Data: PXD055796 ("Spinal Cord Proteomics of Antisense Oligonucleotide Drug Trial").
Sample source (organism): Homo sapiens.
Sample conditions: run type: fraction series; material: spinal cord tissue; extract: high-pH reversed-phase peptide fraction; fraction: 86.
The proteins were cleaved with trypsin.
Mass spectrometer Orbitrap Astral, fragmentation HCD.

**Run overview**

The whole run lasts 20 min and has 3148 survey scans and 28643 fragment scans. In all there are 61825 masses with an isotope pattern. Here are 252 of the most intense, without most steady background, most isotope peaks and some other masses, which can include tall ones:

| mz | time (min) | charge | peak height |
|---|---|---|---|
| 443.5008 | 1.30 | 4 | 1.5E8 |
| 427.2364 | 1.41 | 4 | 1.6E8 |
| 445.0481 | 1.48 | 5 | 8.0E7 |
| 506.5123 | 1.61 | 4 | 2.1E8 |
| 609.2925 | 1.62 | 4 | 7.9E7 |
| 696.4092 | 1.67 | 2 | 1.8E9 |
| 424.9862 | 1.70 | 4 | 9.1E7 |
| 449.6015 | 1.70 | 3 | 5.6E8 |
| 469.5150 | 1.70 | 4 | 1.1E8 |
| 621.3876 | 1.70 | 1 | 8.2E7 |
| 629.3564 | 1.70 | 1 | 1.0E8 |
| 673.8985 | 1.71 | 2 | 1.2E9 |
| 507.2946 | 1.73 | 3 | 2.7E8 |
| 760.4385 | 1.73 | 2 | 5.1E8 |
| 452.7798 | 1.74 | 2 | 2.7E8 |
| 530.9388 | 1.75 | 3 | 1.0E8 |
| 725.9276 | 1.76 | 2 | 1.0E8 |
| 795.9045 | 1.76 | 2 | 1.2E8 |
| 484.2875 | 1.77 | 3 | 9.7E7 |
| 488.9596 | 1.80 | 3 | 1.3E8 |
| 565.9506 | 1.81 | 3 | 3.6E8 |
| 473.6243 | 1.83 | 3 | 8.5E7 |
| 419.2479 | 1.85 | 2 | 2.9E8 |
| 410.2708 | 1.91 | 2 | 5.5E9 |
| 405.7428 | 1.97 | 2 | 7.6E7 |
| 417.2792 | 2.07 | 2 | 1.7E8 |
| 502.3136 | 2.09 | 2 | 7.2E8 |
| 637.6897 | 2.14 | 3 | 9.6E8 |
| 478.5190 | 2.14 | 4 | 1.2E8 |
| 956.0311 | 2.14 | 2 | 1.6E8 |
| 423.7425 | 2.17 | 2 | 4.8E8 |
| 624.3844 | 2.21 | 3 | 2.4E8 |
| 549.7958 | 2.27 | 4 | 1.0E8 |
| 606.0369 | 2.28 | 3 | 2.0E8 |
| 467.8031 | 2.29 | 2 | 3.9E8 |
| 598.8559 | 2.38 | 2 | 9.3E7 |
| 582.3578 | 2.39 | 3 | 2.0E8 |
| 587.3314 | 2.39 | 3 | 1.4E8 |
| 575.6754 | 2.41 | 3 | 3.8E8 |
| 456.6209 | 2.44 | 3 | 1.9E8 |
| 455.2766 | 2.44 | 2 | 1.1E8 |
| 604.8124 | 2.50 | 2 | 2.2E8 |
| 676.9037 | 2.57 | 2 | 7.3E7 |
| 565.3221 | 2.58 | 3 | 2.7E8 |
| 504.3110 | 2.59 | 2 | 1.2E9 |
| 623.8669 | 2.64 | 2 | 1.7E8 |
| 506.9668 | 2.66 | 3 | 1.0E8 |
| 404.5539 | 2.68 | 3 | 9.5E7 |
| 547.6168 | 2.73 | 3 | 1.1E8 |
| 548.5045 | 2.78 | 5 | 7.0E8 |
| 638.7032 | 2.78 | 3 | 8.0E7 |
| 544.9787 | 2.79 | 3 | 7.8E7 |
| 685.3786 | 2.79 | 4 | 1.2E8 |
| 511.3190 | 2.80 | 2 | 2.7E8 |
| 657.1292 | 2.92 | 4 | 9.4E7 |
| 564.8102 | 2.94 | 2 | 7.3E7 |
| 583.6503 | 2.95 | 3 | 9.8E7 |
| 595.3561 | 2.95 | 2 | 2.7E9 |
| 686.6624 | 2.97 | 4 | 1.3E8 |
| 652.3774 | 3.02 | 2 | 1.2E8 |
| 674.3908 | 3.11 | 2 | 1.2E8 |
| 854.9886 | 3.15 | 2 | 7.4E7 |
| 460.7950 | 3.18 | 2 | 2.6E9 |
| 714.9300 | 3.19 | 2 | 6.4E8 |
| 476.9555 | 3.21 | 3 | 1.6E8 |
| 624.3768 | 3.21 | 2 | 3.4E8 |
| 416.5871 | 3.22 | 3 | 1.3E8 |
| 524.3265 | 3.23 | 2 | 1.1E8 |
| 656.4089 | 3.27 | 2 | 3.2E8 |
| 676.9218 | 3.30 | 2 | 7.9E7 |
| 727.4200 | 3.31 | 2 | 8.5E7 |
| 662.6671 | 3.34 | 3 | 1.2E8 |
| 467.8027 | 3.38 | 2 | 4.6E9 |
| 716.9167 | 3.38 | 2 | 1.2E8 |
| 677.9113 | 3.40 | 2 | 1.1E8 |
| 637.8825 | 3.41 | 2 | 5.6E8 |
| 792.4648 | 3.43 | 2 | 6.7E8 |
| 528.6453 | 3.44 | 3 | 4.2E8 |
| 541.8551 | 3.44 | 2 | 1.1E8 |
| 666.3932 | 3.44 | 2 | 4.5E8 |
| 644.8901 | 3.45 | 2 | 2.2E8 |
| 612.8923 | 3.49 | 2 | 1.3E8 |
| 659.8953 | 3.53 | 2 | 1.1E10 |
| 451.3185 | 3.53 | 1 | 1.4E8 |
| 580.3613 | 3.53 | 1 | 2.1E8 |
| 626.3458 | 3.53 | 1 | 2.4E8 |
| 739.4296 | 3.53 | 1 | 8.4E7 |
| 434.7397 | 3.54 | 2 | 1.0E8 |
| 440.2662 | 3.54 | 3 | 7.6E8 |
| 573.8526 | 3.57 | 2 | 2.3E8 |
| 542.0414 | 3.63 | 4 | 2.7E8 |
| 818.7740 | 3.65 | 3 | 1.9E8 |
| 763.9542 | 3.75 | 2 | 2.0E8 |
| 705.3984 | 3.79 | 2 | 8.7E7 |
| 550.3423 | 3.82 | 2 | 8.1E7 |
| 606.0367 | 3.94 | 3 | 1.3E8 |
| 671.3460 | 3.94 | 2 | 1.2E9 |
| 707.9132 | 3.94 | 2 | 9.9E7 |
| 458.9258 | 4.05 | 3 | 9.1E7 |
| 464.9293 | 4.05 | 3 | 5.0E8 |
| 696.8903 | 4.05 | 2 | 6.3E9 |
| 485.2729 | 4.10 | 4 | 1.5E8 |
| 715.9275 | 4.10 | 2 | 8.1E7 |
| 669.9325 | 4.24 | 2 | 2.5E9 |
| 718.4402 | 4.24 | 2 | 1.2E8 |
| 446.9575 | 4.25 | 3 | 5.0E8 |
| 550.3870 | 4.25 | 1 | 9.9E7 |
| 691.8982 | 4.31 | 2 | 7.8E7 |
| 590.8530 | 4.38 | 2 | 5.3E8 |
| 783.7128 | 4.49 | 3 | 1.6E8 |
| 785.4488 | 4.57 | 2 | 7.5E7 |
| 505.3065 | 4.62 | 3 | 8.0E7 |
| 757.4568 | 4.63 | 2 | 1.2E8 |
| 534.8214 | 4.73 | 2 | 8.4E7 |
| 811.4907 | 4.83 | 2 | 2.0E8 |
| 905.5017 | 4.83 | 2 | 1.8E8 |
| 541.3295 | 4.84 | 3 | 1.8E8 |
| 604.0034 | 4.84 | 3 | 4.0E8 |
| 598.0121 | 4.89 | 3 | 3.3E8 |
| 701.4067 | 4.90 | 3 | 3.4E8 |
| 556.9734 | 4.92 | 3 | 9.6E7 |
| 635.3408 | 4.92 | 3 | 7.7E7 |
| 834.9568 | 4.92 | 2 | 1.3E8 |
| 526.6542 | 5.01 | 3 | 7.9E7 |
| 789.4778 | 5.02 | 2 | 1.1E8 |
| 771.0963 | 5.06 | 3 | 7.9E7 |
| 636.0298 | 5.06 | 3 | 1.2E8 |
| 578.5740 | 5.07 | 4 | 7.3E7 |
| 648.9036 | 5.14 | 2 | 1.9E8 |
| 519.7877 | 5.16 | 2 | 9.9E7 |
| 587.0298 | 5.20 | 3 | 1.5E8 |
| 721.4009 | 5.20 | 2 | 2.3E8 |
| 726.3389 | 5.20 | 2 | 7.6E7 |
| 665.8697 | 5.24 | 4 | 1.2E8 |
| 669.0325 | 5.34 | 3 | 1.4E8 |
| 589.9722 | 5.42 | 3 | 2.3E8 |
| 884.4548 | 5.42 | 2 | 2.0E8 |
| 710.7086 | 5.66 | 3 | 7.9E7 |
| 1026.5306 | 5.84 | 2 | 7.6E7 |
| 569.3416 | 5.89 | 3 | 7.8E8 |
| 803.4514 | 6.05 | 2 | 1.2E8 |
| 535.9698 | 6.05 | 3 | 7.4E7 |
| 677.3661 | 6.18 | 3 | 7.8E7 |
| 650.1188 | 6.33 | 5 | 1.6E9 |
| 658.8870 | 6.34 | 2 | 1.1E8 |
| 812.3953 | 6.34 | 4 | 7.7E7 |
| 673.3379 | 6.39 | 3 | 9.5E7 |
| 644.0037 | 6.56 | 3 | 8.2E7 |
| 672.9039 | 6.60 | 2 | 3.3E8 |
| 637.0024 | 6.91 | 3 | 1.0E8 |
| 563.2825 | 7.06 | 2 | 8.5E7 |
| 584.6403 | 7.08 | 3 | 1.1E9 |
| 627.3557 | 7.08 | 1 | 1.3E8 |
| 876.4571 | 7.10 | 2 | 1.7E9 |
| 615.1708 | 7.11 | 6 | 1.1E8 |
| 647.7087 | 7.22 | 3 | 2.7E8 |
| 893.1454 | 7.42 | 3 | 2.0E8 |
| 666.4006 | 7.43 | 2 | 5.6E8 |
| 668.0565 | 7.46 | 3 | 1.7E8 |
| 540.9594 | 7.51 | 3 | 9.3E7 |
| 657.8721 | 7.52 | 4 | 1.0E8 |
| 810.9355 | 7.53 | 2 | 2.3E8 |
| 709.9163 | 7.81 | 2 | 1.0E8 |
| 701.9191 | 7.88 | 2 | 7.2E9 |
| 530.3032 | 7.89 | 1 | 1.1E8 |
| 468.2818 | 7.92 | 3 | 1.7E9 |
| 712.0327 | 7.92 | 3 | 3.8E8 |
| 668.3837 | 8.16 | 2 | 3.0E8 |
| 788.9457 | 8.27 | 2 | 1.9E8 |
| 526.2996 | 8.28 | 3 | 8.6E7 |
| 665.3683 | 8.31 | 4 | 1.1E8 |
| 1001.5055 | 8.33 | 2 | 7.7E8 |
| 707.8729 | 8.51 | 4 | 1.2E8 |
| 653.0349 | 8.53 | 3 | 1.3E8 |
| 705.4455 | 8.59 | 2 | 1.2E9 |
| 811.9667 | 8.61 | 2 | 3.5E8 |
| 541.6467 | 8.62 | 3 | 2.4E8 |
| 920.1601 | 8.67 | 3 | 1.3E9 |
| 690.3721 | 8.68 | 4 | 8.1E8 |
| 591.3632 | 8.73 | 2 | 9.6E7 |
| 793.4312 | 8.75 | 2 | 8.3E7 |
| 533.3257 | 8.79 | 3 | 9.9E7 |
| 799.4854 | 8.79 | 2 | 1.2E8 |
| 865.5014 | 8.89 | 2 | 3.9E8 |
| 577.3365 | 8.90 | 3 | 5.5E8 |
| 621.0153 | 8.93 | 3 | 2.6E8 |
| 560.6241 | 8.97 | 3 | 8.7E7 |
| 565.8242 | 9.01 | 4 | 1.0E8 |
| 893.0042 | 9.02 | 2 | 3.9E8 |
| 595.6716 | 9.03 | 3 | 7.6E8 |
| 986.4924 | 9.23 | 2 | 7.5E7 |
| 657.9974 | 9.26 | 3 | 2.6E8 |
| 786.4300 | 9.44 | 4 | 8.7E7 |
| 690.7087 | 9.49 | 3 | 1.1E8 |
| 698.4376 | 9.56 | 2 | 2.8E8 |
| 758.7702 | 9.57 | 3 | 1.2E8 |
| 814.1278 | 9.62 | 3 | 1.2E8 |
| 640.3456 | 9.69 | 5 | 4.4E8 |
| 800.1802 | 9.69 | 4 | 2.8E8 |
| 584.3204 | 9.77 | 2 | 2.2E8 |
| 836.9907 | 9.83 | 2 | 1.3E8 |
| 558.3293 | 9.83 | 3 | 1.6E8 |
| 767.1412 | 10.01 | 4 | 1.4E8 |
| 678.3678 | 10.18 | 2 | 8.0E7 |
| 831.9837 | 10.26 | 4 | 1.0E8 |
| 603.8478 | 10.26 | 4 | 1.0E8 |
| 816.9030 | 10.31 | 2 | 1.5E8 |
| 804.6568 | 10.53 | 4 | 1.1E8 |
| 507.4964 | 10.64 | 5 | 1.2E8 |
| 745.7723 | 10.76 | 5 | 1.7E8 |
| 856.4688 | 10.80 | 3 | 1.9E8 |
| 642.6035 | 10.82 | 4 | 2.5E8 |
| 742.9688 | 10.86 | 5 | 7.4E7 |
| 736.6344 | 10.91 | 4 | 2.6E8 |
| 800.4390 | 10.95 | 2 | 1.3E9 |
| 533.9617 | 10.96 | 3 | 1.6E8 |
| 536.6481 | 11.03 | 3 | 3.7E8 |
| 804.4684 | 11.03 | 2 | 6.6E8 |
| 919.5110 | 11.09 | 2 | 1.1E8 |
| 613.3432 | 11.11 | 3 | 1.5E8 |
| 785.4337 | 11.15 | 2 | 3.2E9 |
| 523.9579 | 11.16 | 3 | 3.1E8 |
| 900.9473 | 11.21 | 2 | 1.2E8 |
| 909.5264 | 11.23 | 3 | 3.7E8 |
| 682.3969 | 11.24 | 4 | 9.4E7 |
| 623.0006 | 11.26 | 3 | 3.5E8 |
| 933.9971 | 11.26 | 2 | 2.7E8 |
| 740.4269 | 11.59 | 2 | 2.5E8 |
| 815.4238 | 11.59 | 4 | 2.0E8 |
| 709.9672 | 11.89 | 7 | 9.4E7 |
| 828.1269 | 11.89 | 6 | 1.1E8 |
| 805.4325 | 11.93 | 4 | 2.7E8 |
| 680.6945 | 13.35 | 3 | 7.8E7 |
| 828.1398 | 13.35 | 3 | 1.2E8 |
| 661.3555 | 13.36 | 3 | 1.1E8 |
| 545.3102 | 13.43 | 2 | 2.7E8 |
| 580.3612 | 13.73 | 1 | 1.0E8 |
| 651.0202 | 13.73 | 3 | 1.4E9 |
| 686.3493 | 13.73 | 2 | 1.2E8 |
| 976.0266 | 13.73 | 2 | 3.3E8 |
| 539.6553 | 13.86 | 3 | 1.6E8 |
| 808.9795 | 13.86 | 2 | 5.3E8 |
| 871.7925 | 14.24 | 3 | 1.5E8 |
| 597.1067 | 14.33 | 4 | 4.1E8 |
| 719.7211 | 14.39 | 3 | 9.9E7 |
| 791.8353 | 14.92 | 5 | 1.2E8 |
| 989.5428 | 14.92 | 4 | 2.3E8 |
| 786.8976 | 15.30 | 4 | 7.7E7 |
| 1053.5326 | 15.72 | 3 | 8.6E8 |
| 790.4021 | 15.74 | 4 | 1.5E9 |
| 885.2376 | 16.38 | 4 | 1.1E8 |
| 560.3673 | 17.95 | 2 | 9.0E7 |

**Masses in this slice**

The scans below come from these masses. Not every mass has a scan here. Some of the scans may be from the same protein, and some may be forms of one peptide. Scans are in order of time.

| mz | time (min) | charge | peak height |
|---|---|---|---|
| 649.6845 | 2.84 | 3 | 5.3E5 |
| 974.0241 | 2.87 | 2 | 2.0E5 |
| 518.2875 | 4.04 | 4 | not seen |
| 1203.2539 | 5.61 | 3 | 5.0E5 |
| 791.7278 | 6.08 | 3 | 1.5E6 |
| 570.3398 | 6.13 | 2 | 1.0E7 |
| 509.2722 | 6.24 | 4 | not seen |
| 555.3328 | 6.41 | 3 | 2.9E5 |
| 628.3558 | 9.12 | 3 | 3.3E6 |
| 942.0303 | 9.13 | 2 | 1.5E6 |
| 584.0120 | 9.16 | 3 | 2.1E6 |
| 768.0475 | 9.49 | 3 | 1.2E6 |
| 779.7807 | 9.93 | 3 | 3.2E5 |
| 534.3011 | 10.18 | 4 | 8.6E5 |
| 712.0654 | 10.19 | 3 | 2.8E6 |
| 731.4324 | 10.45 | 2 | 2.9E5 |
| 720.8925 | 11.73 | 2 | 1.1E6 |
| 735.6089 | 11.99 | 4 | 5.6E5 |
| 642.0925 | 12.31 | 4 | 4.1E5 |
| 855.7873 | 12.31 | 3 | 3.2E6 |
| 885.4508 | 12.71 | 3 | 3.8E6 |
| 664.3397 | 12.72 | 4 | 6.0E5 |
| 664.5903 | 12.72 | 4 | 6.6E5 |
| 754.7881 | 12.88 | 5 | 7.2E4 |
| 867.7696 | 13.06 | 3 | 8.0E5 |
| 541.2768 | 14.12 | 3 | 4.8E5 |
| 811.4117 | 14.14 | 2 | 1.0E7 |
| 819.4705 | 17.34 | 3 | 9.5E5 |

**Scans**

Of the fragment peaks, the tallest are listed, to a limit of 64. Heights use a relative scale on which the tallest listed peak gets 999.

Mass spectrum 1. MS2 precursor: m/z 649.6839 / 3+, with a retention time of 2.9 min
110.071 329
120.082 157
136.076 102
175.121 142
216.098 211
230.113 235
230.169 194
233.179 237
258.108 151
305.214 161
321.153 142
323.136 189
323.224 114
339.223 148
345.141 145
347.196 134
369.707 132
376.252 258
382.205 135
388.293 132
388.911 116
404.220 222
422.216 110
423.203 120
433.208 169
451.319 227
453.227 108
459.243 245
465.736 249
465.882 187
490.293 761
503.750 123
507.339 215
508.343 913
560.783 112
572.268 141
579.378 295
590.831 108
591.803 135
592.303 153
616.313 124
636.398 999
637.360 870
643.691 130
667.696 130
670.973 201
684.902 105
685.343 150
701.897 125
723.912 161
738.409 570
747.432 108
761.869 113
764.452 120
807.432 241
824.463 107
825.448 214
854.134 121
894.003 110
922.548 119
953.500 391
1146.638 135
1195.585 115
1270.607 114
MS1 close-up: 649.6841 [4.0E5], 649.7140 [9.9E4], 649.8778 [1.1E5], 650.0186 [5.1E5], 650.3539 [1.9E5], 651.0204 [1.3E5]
Peptide call: [TMTpro]-ANFTSQETQGAGK[TMTpro]
Certainty: 0.99
Close rivals: none found
Protein: Breast carcinoma-amplified sequence 1 (BCAS1, O75363)
Marked peaks:
| m/z | ion |
|---|---|
| 120.082 | imm(F) |
| 216.098 | SQ internal |
| 230.113 | TQ internal |
| 258.108 | QE internal |
| 305.214 | intact tag |
| 345.141 | SQE internal |
| 376.252 | b1 |
| 451.319 | y1 |
| 490.293 | b2 |
| 508.343 | y2 |
| 579.378 | y3 |
| 636.398 | y4 |
| 637.360 | b3 |
| 738.409 | b4 |
| 747.432 | y5-NH3 |
| 764.452 | y5 |
| 807.432 | b5-H2O |
| 825.448 | b5 |
| 953.500 | b6 |

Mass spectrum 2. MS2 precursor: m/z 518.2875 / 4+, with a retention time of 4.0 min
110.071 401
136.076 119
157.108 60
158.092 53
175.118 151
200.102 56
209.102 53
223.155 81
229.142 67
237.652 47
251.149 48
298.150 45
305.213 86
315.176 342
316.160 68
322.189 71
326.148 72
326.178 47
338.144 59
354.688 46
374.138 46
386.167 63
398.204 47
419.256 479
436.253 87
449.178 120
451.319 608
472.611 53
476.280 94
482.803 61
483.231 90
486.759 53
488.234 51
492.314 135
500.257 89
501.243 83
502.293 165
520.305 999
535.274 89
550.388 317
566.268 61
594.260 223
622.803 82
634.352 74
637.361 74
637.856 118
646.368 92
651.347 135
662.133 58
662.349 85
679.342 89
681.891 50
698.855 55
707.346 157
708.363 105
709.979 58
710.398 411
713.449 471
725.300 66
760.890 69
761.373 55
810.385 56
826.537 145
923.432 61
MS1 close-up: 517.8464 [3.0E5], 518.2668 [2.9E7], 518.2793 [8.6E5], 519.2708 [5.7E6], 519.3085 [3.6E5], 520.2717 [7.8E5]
Peptide call: [TMTpro]-NTMGAQEAHIYVK[TMTpro]
Certainty: 0.99
Close rivals: none found
Protein: Opalin (OPALIN, Q96PE5)
Marked peaks:
| m/z | ion |
|---|---|
| 110.071 | imm(H) |
| 136.076 | imm(Y) |
| 200.102 | AQ internal |
| 209.102 | AH internal |
| 223.155 | HI-CO internal |
| 251.149 | HI internal |
| 305.213 | intact tag |
| 322.189 | AHI internal |
| 338.144 | EAH internal |
| 386.167 | GAQE internal |
| 419.256 | b1 |
| 451.319 | y1 |
| 492.314 | a2 |
| 502.293 | b2-H2O |
| 520.305 | b2 |
| 550.388 | y2 |
| 622.803 | b9++ |
| 637.361 | y8-H2O++ |
| 637.856 | y8-NH3++ |
| 646.368 | y8++ |
| 651.347 | b3 |
| 679.342 | b10++ |
| 681.891 | y9++ |
| 708.363 | b4 |
| 710.398 | y10++ |
| 713.449 | y3 |
| 826.537 | y4 |

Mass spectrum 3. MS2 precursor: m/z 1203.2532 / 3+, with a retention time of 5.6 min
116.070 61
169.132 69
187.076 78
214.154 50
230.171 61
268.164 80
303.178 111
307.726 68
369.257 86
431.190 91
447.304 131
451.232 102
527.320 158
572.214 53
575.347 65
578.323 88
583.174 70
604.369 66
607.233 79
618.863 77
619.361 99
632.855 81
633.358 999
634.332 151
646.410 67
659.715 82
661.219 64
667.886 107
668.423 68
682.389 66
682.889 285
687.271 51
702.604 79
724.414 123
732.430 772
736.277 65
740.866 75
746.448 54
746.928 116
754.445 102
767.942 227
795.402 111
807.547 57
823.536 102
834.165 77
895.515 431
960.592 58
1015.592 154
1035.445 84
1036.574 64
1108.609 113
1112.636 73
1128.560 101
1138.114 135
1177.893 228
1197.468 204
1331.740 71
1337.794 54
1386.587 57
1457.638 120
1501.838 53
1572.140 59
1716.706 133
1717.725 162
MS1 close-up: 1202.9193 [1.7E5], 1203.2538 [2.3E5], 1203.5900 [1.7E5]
Peptide call: [TMTpro]-K[TMTpro]SPC[Carbamidomethyl]PSVVAPVC[Carbamidomethyl]GSDASTYSNEC[Carbamidomethyl]ELQR isolated at M+1
Certainty: 0.90
Close rivals: none found
Protein: Agrin (AGRN, O00468)
Marked peaks:
| m/z | ion |
|---|---|
| 268.164 | VAP internal |
| 303.178 | y2 |
| 369.257 | b1++ |
| 633.358 | b6++ |
| 682.889 | b7++ |
| 732.430 | b8++ |
| 767.942 | b9++ |
| 1035.445 | y8 |
| 1386.587 | y11 |
| 1457.638 | y12 |
| 1716.706 | y15 |

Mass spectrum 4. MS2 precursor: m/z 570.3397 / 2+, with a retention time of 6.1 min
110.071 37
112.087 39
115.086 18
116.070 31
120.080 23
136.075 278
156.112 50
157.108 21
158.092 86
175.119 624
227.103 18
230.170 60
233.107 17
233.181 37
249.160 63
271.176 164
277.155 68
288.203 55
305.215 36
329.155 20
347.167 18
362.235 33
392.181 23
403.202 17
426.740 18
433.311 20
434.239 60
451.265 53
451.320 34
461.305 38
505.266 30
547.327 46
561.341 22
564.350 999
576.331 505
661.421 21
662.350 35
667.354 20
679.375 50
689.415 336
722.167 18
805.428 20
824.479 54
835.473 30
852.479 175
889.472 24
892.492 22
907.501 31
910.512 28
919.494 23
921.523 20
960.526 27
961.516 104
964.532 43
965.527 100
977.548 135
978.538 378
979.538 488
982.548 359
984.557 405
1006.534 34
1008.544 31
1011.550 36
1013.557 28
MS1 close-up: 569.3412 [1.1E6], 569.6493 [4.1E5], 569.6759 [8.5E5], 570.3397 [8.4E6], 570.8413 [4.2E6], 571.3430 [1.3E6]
Peptide call: [TMTpro]-GVDLYLR
Certainty: 0.99
Close rivals: none found
Protein: Exportin-T (XPOT, O43592)
Marked peaks:
| m/z | ion |
|---|---|
| 112.087 | imm(R-NH3) |
| 136.075 | imm(Y) |
| 157.108 | y1-H2O |
| 158.092 | y1-NH3 |
| 175.119 | y1 |
| 249.160 | LY-CO internal |
| 271.176 | y2-NH3 |
| 277.155 | LY internal |
| 288.203 | y2 |
| 305.215 | intact tag |
| 362.235 | b1 |
| 392.181 | DLY internal |
| 433.311 | a2 |
| 434.239 | y3-NH3 |
| 451.265 | y3 |
| 461.305 | b2 |
| 505.266 | DLYL internal |
| 547.327 | y4-NH3 |
| 564.350 | y4 |
| 576.331 | b3 |
| 661.421 | a4 |
| 662.350 | y5-NH3 |
| 679.375 | y5 |
| 689.415 | b4 |
| 824.479 | a5 |
| 852.479 | b5 |

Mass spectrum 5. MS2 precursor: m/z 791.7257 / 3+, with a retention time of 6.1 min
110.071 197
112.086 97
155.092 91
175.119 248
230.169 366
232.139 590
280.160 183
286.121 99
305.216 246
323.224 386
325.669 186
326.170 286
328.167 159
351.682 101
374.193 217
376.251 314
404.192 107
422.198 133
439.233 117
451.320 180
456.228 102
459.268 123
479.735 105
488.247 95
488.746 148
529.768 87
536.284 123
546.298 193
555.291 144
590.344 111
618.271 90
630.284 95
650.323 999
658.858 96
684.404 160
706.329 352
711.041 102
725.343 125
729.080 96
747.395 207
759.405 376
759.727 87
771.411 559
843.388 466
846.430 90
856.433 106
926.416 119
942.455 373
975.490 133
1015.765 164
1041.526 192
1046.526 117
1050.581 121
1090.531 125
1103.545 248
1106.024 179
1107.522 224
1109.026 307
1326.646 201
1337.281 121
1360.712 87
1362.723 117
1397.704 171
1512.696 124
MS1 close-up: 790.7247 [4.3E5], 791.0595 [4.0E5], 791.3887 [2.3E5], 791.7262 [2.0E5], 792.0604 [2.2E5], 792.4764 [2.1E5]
Peptide call: [TMTpro]-AC[Carbamidomethyl]NPLDAGPMVVHC[Carbamidomethyl]SAGVGR isolated at M+1
Certainty: 0.99
Close rivals: none found
Protein: Receptor-type tyrosine-protein phosphatase F (PTPRF, P10586)
Marked peaks:
| m/z | ion |
|---|---|
| 110.071 | imm(H) |
| 112.086 | imm(R-NH3) |
| 175.119 | y1 |
| 232.139 | y2 |
| 286.121 | GPM internal |
| 305.216 | intact tag |
| 326.170 | PLD internal |
| 328.167 | PMV internal |
| 376.251 | b1 |
| 422.198 | y8++ |
| 459.268 | y5 |
| 536.284 | b2 |
| 546.298 | y6 |
| 650.323 | b3 |
| 706.329 | y7 |
| 843.388 | y8 |
| 942.455 | y9 |
| 975.490 | b6 |
| 1041.526 | y10 |
| 1046.526 | b7 |
| 1090.531 | b19-H2O++ |
| 1103.545 | b8 |
| 1326.646 | y13 |
| 1512.696 | y15 |

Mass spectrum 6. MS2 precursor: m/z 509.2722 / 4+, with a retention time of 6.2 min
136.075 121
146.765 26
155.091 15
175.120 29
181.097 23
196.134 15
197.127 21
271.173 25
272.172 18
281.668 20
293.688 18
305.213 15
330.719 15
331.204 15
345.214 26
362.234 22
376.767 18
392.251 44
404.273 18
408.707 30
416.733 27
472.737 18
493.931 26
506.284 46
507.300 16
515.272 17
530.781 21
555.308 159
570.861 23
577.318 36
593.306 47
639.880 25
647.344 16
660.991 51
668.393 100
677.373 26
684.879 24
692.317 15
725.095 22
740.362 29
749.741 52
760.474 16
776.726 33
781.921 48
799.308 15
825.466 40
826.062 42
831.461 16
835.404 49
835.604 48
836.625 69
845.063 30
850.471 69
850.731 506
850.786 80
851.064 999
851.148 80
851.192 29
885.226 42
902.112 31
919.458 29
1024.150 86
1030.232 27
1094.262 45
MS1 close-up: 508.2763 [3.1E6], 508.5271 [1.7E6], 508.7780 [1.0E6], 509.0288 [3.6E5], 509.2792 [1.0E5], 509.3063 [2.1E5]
Peptide call: [TMTpro]-SYLYQLQQEAPHPR
Certainty: 0.99
Close rivals: none found
Protein: N-chimaerin (CHN1, P15882)
Marked peaks:
| m/z | ion |
|---|---|
| 136.075 | imm(Y) |
| 175.120 | y1 |
| 272.172 | y2 |
| 305.213 | intact tag |
| 392.251 | b1 |
| 408.707 | y7-H2O++ |
| 472.737 | y8-H2O++ |
| 493.931 | y12+++ |
| 506.284 | y4 |
| 555.308 | b2 |
| 577.318 | y5 |
| 593.306 | y10-H2O++ |
| 668.393 | b3 |
| 831.461 | b4 |

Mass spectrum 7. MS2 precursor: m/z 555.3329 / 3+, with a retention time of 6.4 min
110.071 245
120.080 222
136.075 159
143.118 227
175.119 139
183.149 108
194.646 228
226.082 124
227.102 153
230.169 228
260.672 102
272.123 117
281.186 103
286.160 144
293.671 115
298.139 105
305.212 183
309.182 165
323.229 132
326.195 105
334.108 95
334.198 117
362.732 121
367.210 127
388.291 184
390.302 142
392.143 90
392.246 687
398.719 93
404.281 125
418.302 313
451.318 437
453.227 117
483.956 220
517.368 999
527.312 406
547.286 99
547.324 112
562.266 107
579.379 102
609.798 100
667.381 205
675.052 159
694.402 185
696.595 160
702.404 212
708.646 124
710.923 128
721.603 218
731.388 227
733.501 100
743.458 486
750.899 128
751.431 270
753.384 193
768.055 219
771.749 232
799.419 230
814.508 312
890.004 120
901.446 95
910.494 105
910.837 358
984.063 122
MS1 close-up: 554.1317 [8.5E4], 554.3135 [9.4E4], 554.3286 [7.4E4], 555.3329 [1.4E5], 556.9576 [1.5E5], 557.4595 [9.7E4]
Peptide call: [TMTpro]-LVPEAVGDQK[TMTpro]
Certainty: 0.99
Close rivals: none found
Protein: Cysteine--tRNA ligase, cytoplasmic (CARS1, P49589)
Marked peaks:
| m/z | ion |
|---|---|
| 272.123 | VGD internal |
| 298.139 | PEA internal |
| 305.212 | intact tag |
| 367.210 | y4-H2O++ |
| 390.302 | a1 |
| 418.302 | b1 |
| 451.318 | y1 |
| 517.368 | b2 |
| 579.379 | y2 |
| 694.402 | y3 |
| 743.458 | b4 |
| 751.431 | y4 |
| 814.508 | b5 |

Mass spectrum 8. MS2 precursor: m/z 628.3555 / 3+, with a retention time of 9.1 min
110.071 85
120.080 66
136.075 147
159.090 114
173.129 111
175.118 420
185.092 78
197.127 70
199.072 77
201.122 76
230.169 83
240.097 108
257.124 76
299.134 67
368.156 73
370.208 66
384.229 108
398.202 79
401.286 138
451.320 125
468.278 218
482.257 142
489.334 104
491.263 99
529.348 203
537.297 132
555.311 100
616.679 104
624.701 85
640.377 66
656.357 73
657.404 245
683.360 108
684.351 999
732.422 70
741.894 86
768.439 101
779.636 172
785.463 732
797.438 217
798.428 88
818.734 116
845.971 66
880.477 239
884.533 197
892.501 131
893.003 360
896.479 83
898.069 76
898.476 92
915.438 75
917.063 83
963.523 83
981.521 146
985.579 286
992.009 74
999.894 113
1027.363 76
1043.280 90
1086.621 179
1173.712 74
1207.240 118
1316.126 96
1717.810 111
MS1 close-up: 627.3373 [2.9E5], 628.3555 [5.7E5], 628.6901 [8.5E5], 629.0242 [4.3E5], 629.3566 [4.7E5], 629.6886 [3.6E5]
Peptide call: [TMTpro]-YSELTTVQQQLIR
Certainty: 0.99
Close rivals: none found
Protein: Exportin-T (XPOT, O43592)
Marked peaks:
| m/z | ion |
|---|---|
| 136.075 | imm(Y) |
| 173.129 | TV-CO internal |
| 175.118 | y1 |
| 201.122 | TV internal |
| 257.124 | QQ internal |
| 370.208 | QQL internal |
| 401.286 | y3 |
| 468.278 | b1 |
| 529.348 | y4 |
| 537.297 | b2-H2O |
| 555.311 | b2 |
| 640.377 | y5-NH3 |
| 656.357 | a3 |
| 657.404 | y5 |
| 684.351 | b3 |
| 768.439 | y6-NH3 |
| 785.463 | y6 |
| 797.438 | b4 |
| 880.477 | b5-H2O |
| 884.533 | y7 |
| 898.476 | b5 |
| 981.521 | b6-H2O |
| 985.579 | y8 |
| 1086.621 | y9 |

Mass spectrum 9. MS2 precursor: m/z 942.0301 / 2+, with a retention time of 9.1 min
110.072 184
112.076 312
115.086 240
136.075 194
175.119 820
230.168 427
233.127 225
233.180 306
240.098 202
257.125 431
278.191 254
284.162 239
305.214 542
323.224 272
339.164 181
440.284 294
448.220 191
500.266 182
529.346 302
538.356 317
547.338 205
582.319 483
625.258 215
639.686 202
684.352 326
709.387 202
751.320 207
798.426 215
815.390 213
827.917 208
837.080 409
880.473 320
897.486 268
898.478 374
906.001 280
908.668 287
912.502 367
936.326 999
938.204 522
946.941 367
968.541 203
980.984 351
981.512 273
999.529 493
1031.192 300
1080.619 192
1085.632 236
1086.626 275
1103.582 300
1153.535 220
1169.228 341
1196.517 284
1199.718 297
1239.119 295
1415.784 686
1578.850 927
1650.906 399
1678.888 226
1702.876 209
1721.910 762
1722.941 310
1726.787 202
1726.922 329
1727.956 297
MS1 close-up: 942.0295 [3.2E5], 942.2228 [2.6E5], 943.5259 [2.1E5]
The same neutral mass as scan 8, in a different charge state and at about the same time. The peaks in common include scan 8's b3, b5, y1, y4 and y9.
Peptide call: [TMTpro]-YSELTTVQQQLIR
Certainty: 0.99
Close rivals: none found
Protein: Exportin-T (XPOT, O43592)
Marked peaks:
| m/z | ion |
|---|---|
| 136.075 | imm(Y) |
| 175.119 | y1 |
| 305.214 | intact tag |
| 440.284 | a1 |
| 529.346 | y4 |
| 684.352 | b3 |
| 880.473 | b5-H2O |
| 898.478 | b5 |
| 981.512 | b6-H2O |
| 999.529 | b6 |
| 1086.626 | y9 |
| 1199.718 | y10 |
| 1415.784 | y12 |

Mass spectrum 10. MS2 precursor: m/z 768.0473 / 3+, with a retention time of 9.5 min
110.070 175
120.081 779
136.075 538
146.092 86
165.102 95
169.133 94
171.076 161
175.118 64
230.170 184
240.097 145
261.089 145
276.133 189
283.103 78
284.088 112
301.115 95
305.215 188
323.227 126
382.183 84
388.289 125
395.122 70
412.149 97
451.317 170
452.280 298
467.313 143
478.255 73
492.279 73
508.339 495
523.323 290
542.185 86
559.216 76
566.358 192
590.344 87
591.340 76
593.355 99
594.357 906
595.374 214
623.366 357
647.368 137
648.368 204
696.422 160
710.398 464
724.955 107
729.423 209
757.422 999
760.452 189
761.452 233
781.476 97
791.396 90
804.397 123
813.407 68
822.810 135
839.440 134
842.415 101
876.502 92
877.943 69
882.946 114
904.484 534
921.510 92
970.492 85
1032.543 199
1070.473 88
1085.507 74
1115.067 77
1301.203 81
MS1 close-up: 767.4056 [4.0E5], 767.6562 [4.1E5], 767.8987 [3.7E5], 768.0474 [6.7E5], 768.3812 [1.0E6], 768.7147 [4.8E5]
Peptide call: [TMTpro]-FAAYFQQGDMESN[Deamidated]GK[TMTpro]
Certainty: 0.99
Close rivals: none found
Protein: Glucose-6-phosphate isomerase (GPI, P06744)
Marked peaks:
| m/z | ion |
|---|---|
| 120.081 | imm(F) |
| 136.075 | imm(Y) |
| 261.089 | ME internal |
| 276.133 | FQ internal |
| 301.115 | QGD internal |
| 305.215 | intact tag |
| 451.317 | y1 |
| 452.280 | b1 |
| 508.339 | y2 |
| 523.323 | b2 |
| 566.358 | a3 |
| 594.357 | b3 |
| 623.366 | y3 |
| 710.398 | y4 |
| 729.423 | a4 |
| 757.422 | b4 |
| 839.440 | y5 |
| 904.484 | b5 |
| 1032.543 | b6 |
| 1085.507 | y7 |

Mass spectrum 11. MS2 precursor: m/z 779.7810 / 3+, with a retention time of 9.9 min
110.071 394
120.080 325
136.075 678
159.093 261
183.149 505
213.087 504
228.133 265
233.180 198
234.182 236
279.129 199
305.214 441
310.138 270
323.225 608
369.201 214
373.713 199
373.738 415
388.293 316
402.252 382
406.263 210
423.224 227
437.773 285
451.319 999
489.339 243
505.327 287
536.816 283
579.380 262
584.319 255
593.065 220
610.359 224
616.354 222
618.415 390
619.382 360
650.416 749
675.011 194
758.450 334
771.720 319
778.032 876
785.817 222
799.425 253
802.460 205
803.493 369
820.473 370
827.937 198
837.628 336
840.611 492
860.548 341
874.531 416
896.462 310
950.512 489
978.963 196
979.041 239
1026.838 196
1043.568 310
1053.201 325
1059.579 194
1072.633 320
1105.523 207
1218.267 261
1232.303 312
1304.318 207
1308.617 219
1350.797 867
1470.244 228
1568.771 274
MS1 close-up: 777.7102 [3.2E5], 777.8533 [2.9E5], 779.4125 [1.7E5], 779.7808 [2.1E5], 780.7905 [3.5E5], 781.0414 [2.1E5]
Peptide call: [TMTpro]-TVIQGAVEYPDPIAQK[TMTpro]
Certainty: 0.99
Close rivals: none found
Protein: Exportin-T (XPOT, O43592)
Marked peaks:
| m/z | ion |
|---|---|
| 136.075 | imm(Y) |
| 228.133 | GAV internal |
| 305.214 | intact tag |
| 310.138 | PDP internal |
| 373.738 | y4-NH3++ |
| 406.263 | b1 |
| 423.224 | PDPI internal |
| 451.319 | y1 |
| 505.327 | b2 |
| 536.816 | y7++ |
| 579.380 | y2 |
| 618.415 | b3 |
| 650.416 | y3 |
| 803.493 | b5 |
| 860.548 | y5 |
| 874.531 | b6 |
| 1072.633 | y7 |

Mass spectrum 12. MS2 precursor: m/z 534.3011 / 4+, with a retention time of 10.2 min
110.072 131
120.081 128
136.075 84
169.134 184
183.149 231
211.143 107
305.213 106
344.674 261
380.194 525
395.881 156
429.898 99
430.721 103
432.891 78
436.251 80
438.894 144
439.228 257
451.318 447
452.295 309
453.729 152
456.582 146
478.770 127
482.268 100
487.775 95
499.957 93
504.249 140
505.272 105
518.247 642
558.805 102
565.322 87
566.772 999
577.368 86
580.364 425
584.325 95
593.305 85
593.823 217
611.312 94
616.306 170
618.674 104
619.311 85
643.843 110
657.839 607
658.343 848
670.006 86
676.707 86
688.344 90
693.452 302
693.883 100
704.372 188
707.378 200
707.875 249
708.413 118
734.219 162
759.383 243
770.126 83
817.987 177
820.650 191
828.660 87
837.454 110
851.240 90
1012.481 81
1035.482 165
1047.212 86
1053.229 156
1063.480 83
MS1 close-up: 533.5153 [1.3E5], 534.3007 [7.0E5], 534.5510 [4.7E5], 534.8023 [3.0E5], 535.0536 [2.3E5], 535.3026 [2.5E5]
Peptide call: [TMTpro]-MHDAFEPVPILEK[TMTpro]
Certainty: 0.99
Close rivals: none found
Protein: Vam6/Vps39-like protein (VPS39, Q96JC1)
Marked peaks:
| m/z | ion |
|---|---|
| 110.072 | imm(H) |
| 120.081 | imm(F) |
| 183.149 | PI-CO internal |
| 211.143 | PI internal |
| 305.213 | intact tag |
| 344.674 | b3++ |
| 380.194 | b4++ |
| 436.251 | b1 |
| 451.318 | y1 |
| 452.295 | y5++ |
| 453.729 | b5++ |
| 518.247 | b6++ |
| 566.772 | b7++ |
| 580.364 | y2 |
| 616.306 | b8++ |
| 688.344 | b3 |
| 693.452 | y3 |
| 759.383 | b4 |
| 1035.482 | b6 |

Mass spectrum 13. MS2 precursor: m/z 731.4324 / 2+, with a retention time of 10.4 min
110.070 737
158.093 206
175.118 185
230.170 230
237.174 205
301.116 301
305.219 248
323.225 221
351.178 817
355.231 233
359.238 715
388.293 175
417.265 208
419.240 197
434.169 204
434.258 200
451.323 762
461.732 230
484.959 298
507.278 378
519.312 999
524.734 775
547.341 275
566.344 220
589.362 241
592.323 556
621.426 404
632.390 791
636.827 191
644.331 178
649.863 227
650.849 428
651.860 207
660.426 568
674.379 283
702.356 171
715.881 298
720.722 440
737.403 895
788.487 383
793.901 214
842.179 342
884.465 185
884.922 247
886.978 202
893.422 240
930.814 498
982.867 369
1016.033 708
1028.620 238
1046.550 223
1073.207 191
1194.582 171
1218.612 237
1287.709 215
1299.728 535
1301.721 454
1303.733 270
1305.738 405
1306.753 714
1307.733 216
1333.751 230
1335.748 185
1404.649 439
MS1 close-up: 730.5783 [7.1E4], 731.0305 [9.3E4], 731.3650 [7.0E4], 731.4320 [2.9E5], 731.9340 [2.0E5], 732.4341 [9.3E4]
Peptide call: [TMTpro]-EILQLSDALR
Certainty: 0.70
Close rivals: none found
Protein: Cysteine--tRNA ligase, cytoplasmic (CARS1, P49589), if the peptide is right
Marked peaks:
| m/z | ion |
|---|---|
| 158.093 | y1-NH3 |
| 175.118 | y1 |
| 359.238 | y3 |
| 434.258 | b1 |
| 547.341 | b2 |
| 660.426 | b3 |
| 674.379 | y6 |
| 788.487 | b4 |
| 1028.620 | y9 |

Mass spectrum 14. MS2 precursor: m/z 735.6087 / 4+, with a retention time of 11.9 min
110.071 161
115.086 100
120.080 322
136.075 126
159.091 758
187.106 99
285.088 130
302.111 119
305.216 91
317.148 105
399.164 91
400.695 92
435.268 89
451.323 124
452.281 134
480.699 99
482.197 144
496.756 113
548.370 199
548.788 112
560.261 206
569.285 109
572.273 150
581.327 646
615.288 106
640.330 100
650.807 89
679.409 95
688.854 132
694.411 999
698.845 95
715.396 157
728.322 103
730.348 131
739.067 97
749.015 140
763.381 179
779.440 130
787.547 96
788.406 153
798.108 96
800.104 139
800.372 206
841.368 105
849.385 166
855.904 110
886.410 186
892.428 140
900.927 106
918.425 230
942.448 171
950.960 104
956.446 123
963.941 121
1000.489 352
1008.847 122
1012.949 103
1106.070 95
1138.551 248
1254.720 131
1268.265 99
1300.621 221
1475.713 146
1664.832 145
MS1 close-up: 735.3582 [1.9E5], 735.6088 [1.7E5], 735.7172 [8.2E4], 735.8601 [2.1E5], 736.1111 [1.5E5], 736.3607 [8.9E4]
Peptide call: [TMTpro]-FEIWDTAGQ[Deamidated]ERYHSLAPMYYR isolated at M+1
Certainty: 0.70
Close rivals: none found
Protein: Ras-related protein Rab-5C (RAB5C, P51148) (or a close relative), if the peptide is right
Marked peaks:
| m/z | ion |
|---|---|
| 110.071 | imm(H) |
| 120.080 | imm(F) |
| 136.075 | imm(Y) |
| 159.091 | imm(W) |
| 305.216 | intact tag |
| 400.695 | y6++ |
| 452.281 | b1 |
| 569.285 | y9++ |
| 572.273 | y13+++ |
| 581.327 | b2 |
| 650.807 | y10++ |
| 694.411 | b3 |
| 749.015 | y18+++ |
| 800.372 | y6 |
| 849.385 | y13-NH3++ |
| 886.410 | y14++ |
| 892.428 | b12-H2O++ |
| 963.941 | y16-NH3++ |
| 1000.489 | y8 |
| 1300.621 | y10 |

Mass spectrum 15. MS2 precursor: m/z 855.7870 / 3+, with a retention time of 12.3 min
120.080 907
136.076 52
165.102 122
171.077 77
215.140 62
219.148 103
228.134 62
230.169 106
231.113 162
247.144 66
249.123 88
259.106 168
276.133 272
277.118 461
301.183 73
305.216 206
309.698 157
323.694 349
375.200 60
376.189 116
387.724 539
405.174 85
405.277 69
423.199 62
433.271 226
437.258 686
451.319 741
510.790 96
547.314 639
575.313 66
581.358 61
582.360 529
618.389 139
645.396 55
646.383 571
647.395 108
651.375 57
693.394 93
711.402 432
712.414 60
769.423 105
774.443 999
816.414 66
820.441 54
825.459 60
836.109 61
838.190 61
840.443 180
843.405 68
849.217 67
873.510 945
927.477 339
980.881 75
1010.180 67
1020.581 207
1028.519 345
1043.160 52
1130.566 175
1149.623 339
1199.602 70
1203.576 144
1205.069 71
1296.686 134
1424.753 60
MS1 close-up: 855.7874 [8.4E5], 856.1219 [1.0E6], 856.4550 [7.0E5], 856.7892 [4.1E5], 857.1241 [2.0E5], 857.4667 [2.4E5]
Peptide call: [TMTpro]-QNVQVFEFQLTSEEMK[TMTpro]
Certainty: 0.99
Close rivals: none found
Protein: Aldo-keto reductase family 1 member C1 (AKR1C1, Q04828) (or a close relative)
Marked peaks:
| m/z | ion |
|---|---|
| 120.080 | imm(F) |
| 215.140 | LT internal |
| 219.148 | VF-CO internal |
| 228.134 | VQ internal |
| 247.144 | VF internal |
| 249.123 | FE-CO internal |
| 259.106 | FE-H2O internal |
| 276.133 | FQ internal |
| 277.118 | FE internal |
| 305.216 | intact tag |
| 375.200 | QVF internal |
| 376.189 | VFE internal |
| 405.174 | EFQ internal |
| 405.277 | a1 |
| 433.271 | b1 |
| 451.319 | y1 |
| 547.314 | b2 |
| 582.360 | y2 |
| 618.389 | a3 |
| 646.383 | b3 |
| 693.394 | y3-H2O |
| 711.402 | y3 |
| 774.443 | b4 |
| 840.443 | y4 |
| 873.510 | b5 |
| 927.477 | y5 |
| 1020.581 | b6 |
| 1028.519 | y6 |
| 1149.623 | b7 |
| 1296.686 | b8 |
| 1424.753 | b9 |

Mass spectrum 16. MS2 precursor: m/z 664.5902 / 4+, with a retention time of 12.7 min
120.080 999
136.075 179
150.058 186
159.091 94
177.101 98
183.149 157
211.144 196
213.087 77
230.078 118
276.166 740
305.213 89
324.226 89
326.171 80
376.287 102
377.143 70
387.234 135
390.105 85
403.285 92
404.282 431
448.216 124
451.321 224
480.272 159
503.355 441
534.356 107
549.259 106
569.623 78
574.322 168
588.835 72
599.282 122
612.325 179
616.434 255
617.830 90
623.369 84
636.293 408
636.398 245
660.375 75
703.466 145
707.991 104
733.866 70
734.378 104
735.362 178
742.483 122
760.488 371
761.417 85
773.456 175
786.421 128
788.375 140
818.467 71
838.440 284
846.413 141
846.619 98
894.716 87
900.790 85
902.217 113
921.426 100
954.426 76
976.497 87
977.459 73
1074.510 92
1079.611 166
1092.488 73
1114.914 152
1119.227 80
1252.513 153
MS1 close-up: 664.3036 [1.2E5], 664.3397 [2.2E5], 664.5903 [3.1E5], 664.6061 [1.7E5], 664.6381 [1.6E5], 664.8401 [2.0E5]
Peptide call: [TMTpro]-VVISGFGDPLIC[Carbamidomethyl]DNQVSTGDTR isolated at M+1
Certainty: 0.99
Close rivals: none found
Protein: Agrin (AGRN, O00468)
Marked peaks:
| m/z | ion |
|---|---|
| 120.080 | imm(F) |
| 183.149 | PL-CO internal |
| 211.144 | PL internal |
| 213.087 | DP internal |
| 230.078 | DN internal |
| 276.166 | y2 |
| 305.213 | intact tag |
| 324.226 | PLI internal |
| 326.171 | DPL internal |
| 376.287 | a1 |
| 377.143 | GFGD internal |
| 390.105 | C[Carbamidomethyl]DN internal |
| 404.282 | b1 |
| 448.216 | y4 |
| 503.355 | b2 |
| 549.259 | y5 |
| 599.282 | PLIC[Carbamidomethyl]D internal |
| 616.434 | b3 |
| 636.293 | y6 |
| 703.466 | b4 |
| 735.362 | y7 |
| 742.483 | b5-H2O |
| 760.488 | b5 |
| 788.375 | y14++ |
| 977.459 | y9 |
| 1079.611 | b8 |
| 1092.488 | y10 |
| 1252.513 | y11 |

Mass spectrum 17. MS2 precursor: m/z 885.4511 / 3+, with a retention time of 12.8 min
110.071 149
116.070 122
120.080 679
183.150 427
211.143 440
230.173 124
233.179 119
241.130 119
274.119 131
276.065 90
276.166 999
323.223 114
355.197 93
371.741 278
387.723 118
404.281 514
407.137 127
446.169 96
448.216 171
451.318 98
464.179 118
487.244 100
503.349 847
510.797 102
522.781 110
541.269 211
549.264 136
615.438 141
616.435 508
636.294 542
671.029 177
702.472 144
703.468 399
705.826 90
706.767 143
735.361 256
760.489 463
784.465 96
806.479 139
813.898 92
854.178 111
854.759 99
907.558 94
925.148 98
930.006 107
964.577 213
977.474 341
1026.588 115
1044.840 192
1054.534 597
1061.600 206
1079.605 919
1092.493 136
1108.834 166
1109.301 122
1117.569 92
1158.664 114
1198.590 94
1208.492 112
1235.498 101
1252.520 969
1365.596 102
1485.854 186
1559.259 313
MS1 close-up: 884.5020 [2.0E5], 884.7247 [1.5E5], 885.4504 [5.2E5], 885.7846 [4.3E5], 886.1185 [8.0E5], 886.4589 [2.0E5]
Peptide call: [TMTpro]-VVISGFGDPLIC[Carbamidomethyl]DNQVSTGDTR
Certainty: 0.99
Close rivals: none found
Protein: Agrin (AGRN, O00468)
Marked peaks:
| m/z | ion |
|---|---|
| 120.080 | imm(F) |
| 183.150 | PL-CO internal |
| 211.143 | PL internal |
| 276.065 | C[Carbamidomethyl]D internal |
| 276.166 | y2 |
| 404.281 | b1 |
| 448.216 | y4 |
| 503.349 | b2 |
| 549.264 | y5 |
| 616.435 | b3 |
| 636.294 | y6 |
| 703.468 | b4 |
| 735.361 | y7 |
| 760.489 | b5 |
| 907.558 | b6 |
| 964.577 | b7 |
| 977.474 | y9 |
| 1061.600 | b8-H2O |
| 1079.605 | b8 |
| 1092.493 | y10 |
| 1235.498 | y11-NH3 |
| 1252.520 | y11 |
| 1365.596 | y12 |

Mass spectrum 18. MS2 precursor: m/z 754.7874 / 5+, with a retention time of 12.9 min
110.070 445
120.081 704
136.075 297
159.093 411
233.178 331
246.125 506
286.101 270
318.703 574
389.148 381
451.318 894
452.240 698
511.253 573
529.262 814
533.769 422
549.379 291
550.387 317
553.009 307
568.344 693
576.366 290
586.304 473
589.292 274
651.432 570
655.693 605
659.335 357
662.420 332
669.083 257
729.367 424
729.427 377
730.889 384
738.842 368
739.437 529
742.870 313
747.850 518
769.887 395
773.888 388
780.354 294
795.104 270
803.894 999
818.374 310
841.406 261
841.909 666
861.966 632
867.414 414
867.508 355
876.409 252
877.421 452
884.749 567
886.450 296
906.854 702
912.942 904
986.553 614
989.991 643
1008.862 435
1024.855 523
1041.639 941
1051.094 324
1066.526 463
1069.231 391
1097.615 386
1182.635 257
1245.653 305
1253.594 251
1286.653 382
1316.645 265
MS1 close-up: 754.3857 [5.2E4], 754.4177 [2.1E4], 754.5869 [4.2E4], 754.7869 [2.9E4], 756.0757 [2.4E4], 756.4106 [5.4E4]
Peptide call: [TMTpro]-GQFHEYQESTIGAAFLTQTVC[Carbamidomethyl]LDDTTVK[TMTpro] isolated at M+2
Certainty: 0.85
Close rivals: none found
Protein: Ras-related protein Rab-5C (RAB5C, P51148)
Marked peaks:
| m/z | ion |
|---|---|
| 110.070 | imm(H) |
| 120.081 | imm(F) |
| 136.075 | imm(Y) |
| 389.148 | C[Carbamidomethyl]LD internal |
| 451.318 | y1 |
| 452.240 | b5++ |
| 533.769 | b6++ |
| 550.387 | y2 |
| 651.432 | y3 |
| 747.850 | b10-NH3++ |
| 803.894 | b11-H2O++ |
| 841.406 | b12++ |
| 841.909 | b12++ isotope |
| 867.508 | y5 |
| 1066.526 | b6 |

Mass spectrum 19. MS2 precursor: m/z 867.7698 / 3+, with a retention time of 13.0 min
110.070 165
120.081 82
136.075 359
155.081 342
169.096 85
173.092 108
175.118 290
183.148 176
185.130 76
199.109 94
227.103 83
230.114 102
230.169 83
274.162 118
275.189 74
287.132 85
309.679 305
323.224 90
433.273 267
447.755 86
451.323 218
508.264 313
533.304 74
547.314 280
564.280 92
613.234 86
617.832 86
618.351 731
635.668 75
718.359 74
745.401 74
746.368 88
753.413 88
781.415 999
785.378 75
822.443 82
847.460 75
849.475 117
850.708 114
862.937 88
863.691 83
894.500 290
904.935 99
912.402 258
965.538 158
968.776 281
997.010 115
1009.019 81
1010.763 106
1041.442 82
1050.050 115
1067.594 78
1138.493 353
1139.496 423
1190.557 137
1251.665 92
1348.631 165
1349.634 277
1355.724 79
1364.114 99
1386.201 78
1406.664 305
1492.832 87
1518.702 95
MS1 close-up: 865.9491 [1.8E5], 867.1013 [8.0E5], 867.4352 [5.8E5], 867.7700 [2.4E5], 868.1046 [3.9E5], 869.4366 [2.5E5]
Peptide call: [TMTpro]-QNAYIATQGPLPETMGDFWR isolated at M+2
Certainty: 0.99
Close rivals: none found
Protein: Receptor-type tyrosine-protein phosphatase F (PTPRF, P10586)
Marked peaks:
| m/z | ion |
|---|---|
| 120.081 | imm(F) |
| 136.075 | imm(Y) |
| 155.081 | GP internal |
| 173.092 | AT internal |
| 175.118 | y1 |
| 199.109 | PE-CO internal |
| 227.103 | PE internal |
| 230.114 | TQ internal |
| 287.132 | TQG internal |
| 433.273 | b1 |
| 508.264 | y3 |
| 547.314 | b2 |
| 618.351 | b3 |
| 781.415 | b4 |
| 894.500 | b5 |
| 912.402 | y7 |
| 965.538 | b6 |
| 1041.442 | y8 |
| 1138.493 | y9 |
| 1139.496 | y9 isotope |
| 1251.665 | b9 |
| 1348.631 | y11 |
| 1349.634 | y11 isotope |

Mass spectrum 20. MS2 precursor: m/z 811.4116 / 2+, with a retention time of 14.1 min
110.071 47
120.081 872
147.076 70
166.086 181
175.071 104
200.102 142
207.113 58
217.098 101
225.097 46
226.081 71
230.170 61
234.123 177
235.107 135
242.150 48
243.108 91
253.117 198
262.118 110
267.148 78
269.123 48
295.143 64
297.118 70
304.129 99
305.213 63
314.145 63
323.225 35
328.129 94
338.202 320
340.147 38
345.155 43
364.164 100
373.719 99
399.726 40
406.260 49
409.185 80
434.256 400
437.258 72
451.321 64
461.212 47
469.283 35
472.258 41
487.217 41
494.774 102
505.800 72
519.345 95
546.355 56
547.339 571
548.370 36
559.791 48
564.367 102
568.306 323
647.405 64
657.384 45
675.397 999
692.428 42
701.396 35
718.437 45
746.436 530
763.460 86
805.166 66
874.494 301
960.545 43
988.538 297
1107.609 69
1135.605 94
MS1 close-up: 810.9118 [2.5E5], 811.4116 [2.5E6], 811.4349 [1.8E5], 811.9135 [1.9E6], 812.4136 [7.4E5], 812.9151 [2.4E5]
Peptide call: [TMTpro]-EIQAQNFFSSF
Certainty: 0.99
Close rivals: none found
Protein: N-acetyl-D-glucosamine kinase (NAGK, Q9UJ70)
Marked peaks:
| m/z | ion |
|---|---|
| 120.081 | imm(F) |
| 147.076 | SS-CO internal |
| 166.086 | y1 |
| 175.071 | SS internal |
| 200.102 | QA internal |
| 234.123 | NF-CO internal |
| 235.107 | y2-H2O |
| 242.150 | IQ internal |
| 243.108 | QN internal |
| 253.117 | y2 |
| 262.118 | NF internal |
| 267.148 | FF-CO internal |
| 295.143 | FF internal |
| 305.213 | intact tag |
| 314.145 | AQN internal |
| 340.147 | y3 |
| 406.260 | a1 |
| 409.185 | NFF internal |
| 434.256 | b1 |
| 461.212 | AQNF internal |
| 487.217 | y4 |
| 519.345 | a2 |
| 547.339 | b2 |
| 647.405 | a3 |
| 657.384 | b3-H2O |
| 675.397 | b3 |
| 718.437 | a4 |
| 746.436 | b4 |
| 874.494 | b5 |
| 960.545 | a6 |
| 988.538 | b6 |
| 1107.609 | a7 |
| 1135.605 | b7 |

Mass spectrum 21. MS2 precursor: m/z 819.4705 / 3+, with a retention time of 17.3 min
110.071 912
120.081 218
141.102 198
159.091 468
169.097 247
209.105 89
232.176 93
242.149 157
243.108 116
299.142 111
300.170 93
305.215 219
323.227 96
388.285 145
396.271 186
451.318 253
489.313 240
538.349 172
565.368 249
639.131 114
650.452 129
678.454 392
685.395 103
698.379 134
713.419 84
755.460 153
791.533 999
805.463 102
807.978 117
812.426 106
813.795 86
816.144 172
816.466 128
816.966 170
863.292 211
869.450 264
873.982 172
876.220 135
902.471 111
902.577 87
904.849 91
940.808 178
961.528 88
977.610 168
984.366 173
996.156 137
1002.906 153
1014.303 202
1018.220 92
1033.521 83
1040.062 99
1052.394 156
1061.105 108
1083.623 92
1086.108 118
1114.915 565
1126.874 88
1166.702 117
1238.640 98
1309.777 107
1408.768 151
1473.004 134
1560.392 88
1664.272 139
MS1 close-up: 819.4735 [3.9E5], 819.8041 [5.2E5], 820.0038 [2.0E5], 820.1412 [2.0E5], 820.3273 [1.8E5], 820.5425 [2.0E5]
Peptide call: [TMTpro]-LFLLWLQALQNNC[Carbamidomethyl]SK[TMTpro]
Certainty: 0.99
Close rivals: none found
Protein: Ral GTPase-activating protein subunit alpha-1 (RALGAPA1, Q6GYQ0)
Marked peaks:
| m/z | ion |
|---|---|
| 120.081 | imm(F) |
| 159.091 | imm(W) |
| 305.215 | intact tag |
| 451.318 | y1 |
| 538.349 | y2 |
| 565.368 | b2 |
| 650.452 | a3 |
| 678.454 | b3 |
| 698.379 | y3 |
| 791.533 | b4 |
| 812.426 | y4 |
| 813.795 | precursor-NH3+++ |
| 977.610 | b5 |
| 1238.640 | y8 |

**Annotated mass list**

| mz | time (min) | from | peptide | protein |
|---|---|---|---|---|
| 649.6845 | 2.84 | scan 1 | [TMTpro]-ANFTSQETQGAGK[TMTpro] | BCAS1 |
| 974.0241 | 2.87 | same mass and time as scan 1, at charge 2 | [TMTpro]-ANFTSQETQGAGK[TMTpro] | BCAS1 |
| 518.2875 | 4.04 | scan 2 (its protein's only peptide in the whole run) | [TMTpro]-NTMGAQEAHIYVK[TMTpro] | OPALIN (rests on one peptide) |
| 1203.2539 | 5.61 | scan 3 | [TMTpro]-K[TMTpro]SPC[Carbamidomethyl]PSVVAPVC[Carbamidomethyl]GSDASTYSNEC[Carbamidomethyl]ELQR isolated at M+1 | AGRN |
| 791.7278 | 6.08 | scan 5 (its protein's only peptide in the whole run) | [TMTpro]-AC[Carbamidomethyl]NPLDAGPMVVHC[Carbamidomethyl]SAGVGR isolated at M+1 | PTPRF (rests on one peptide) |
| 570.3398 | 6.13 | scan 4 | [TMTpro]-GVDLYLR | XPOT |
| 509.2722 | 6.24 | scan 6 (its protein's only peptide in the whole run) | [TMTpro]-SYLYQLQQEAPHPR | CHN1 (rests on one peptide) |
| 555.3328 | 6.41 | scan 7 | [TMTpro]-LVPEAVGDQK[TMTpro] | CARS1 |
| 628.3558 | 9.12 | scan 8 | [TMTpro]-YSELTTVQQQLIR | XPOT |
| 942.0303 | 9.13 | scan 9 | [TMTpro]-YSELTTVQQQLIR | XPOT |
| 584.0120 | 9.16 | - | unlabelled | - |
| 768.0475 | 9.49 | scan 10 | [TMTpro]-FAAYFQQGDMESN[Deamidated]GK[TMTpro] | GPI |
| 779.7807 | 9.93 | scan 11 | [TMTpro]-TVIQGAVEYPDPIAQK[TMTpro] | XPOT |
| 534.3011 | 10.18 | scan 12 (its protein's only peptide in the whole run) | [TMTpro]-MHDAFEPVPILEK[TMTpro] | VPS39 (rests on one peptide) |
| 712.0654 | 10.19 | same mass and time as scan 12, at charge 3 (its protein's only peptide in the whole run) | [TMTpro]-MHDAFEPVPILEK[TMTpro] | VPS39 (rests on one peptide) |
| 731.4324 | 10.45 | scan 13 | [TMTpro]-EILQLSDALR (uncertain) | CARS1, if the peptide is right |
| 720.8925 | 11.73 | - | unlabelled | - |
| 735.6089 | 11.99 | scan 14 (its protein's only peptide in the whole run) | [TMTpro]-FEIWDTAGQ[Deamidated]ERYHSLAPMYYR isolated at M+1 (uncertain) | RAB5C (or a close relative), if the peptide is right (rests on one peptide) |
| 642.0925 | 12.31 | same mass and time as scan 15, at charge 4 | [TMTpro]-QNVQVFEFQLTSEEMK[TMTpro] | AKR1C1 (or a close relative) |
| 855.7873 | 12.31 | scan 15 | [TMTpro]-QNVQVFEFQLTSEEMK[TMTpro] | AKR1C1 (or a close relative) |
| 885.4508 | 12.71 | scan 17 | [TMTpro]-VVISGFGDPLIC[Carbamidomethyl]DNQVSTGDTR | AGRN |
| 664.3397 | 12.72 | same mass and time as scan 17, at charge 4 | [TMTpro]-VVISGFGDPLIC[Carbamidomethyl]DNQVSTGDTR | AGRN |
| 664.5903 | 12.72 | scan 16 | [TMTpro]-VVISGFGDPLIC[Carbamidomethyl]DNQVSTGDTR isolated at M+1 | AGRN |
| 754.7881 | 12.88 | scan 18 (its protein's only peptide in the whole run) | [TMTpro]-GQFHEYQESTIGAAFLTQTVC[Carbamidomethyl]LDDTTVK[TMTpro] isolated at M+2 | RAB5C (rests on one peptide) |
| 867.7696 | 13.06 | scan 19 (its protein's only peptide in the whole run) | [TMTpro]-QNAYIATQGPLPETMGDFWR isolated at M+2 | PTPRF (rests on one peptide) |
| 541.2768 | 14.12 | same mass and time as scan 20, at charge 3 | [TMTpro]-EIQAQNFFSSF | NAGK |
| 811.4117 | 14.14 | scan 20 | [TMTpro]-EIQAQNFFSSF | NAGK |
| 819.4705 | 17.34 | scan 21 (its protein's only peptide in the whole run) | [TMTpro]-LFLLWLQALQNNC[Carbamidomethyl]SK[TMTpro] | RALGAPA1 (rests on one peptide) |

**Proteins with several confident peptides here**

- Scans 3, 16 and 17: 2 peptides of Agrin (AGRN, O00468). These scans cover residues 92-113 and 199-225 of its 2068 residues.
- Scans 4, 8, 9 and 11: 3 peptides of Exportin-T (XPOT, O43592). These scans cover residues 68-80, 138-144 and 828-843 of its 962 residues.
- Scans 5 and 19: 2 peptides of Receptor-type tyrosine-protein phosphatase F (PTPRF, P10586). These scans cover residues 1417-1436 and 1535-1554 of its 1907 residues.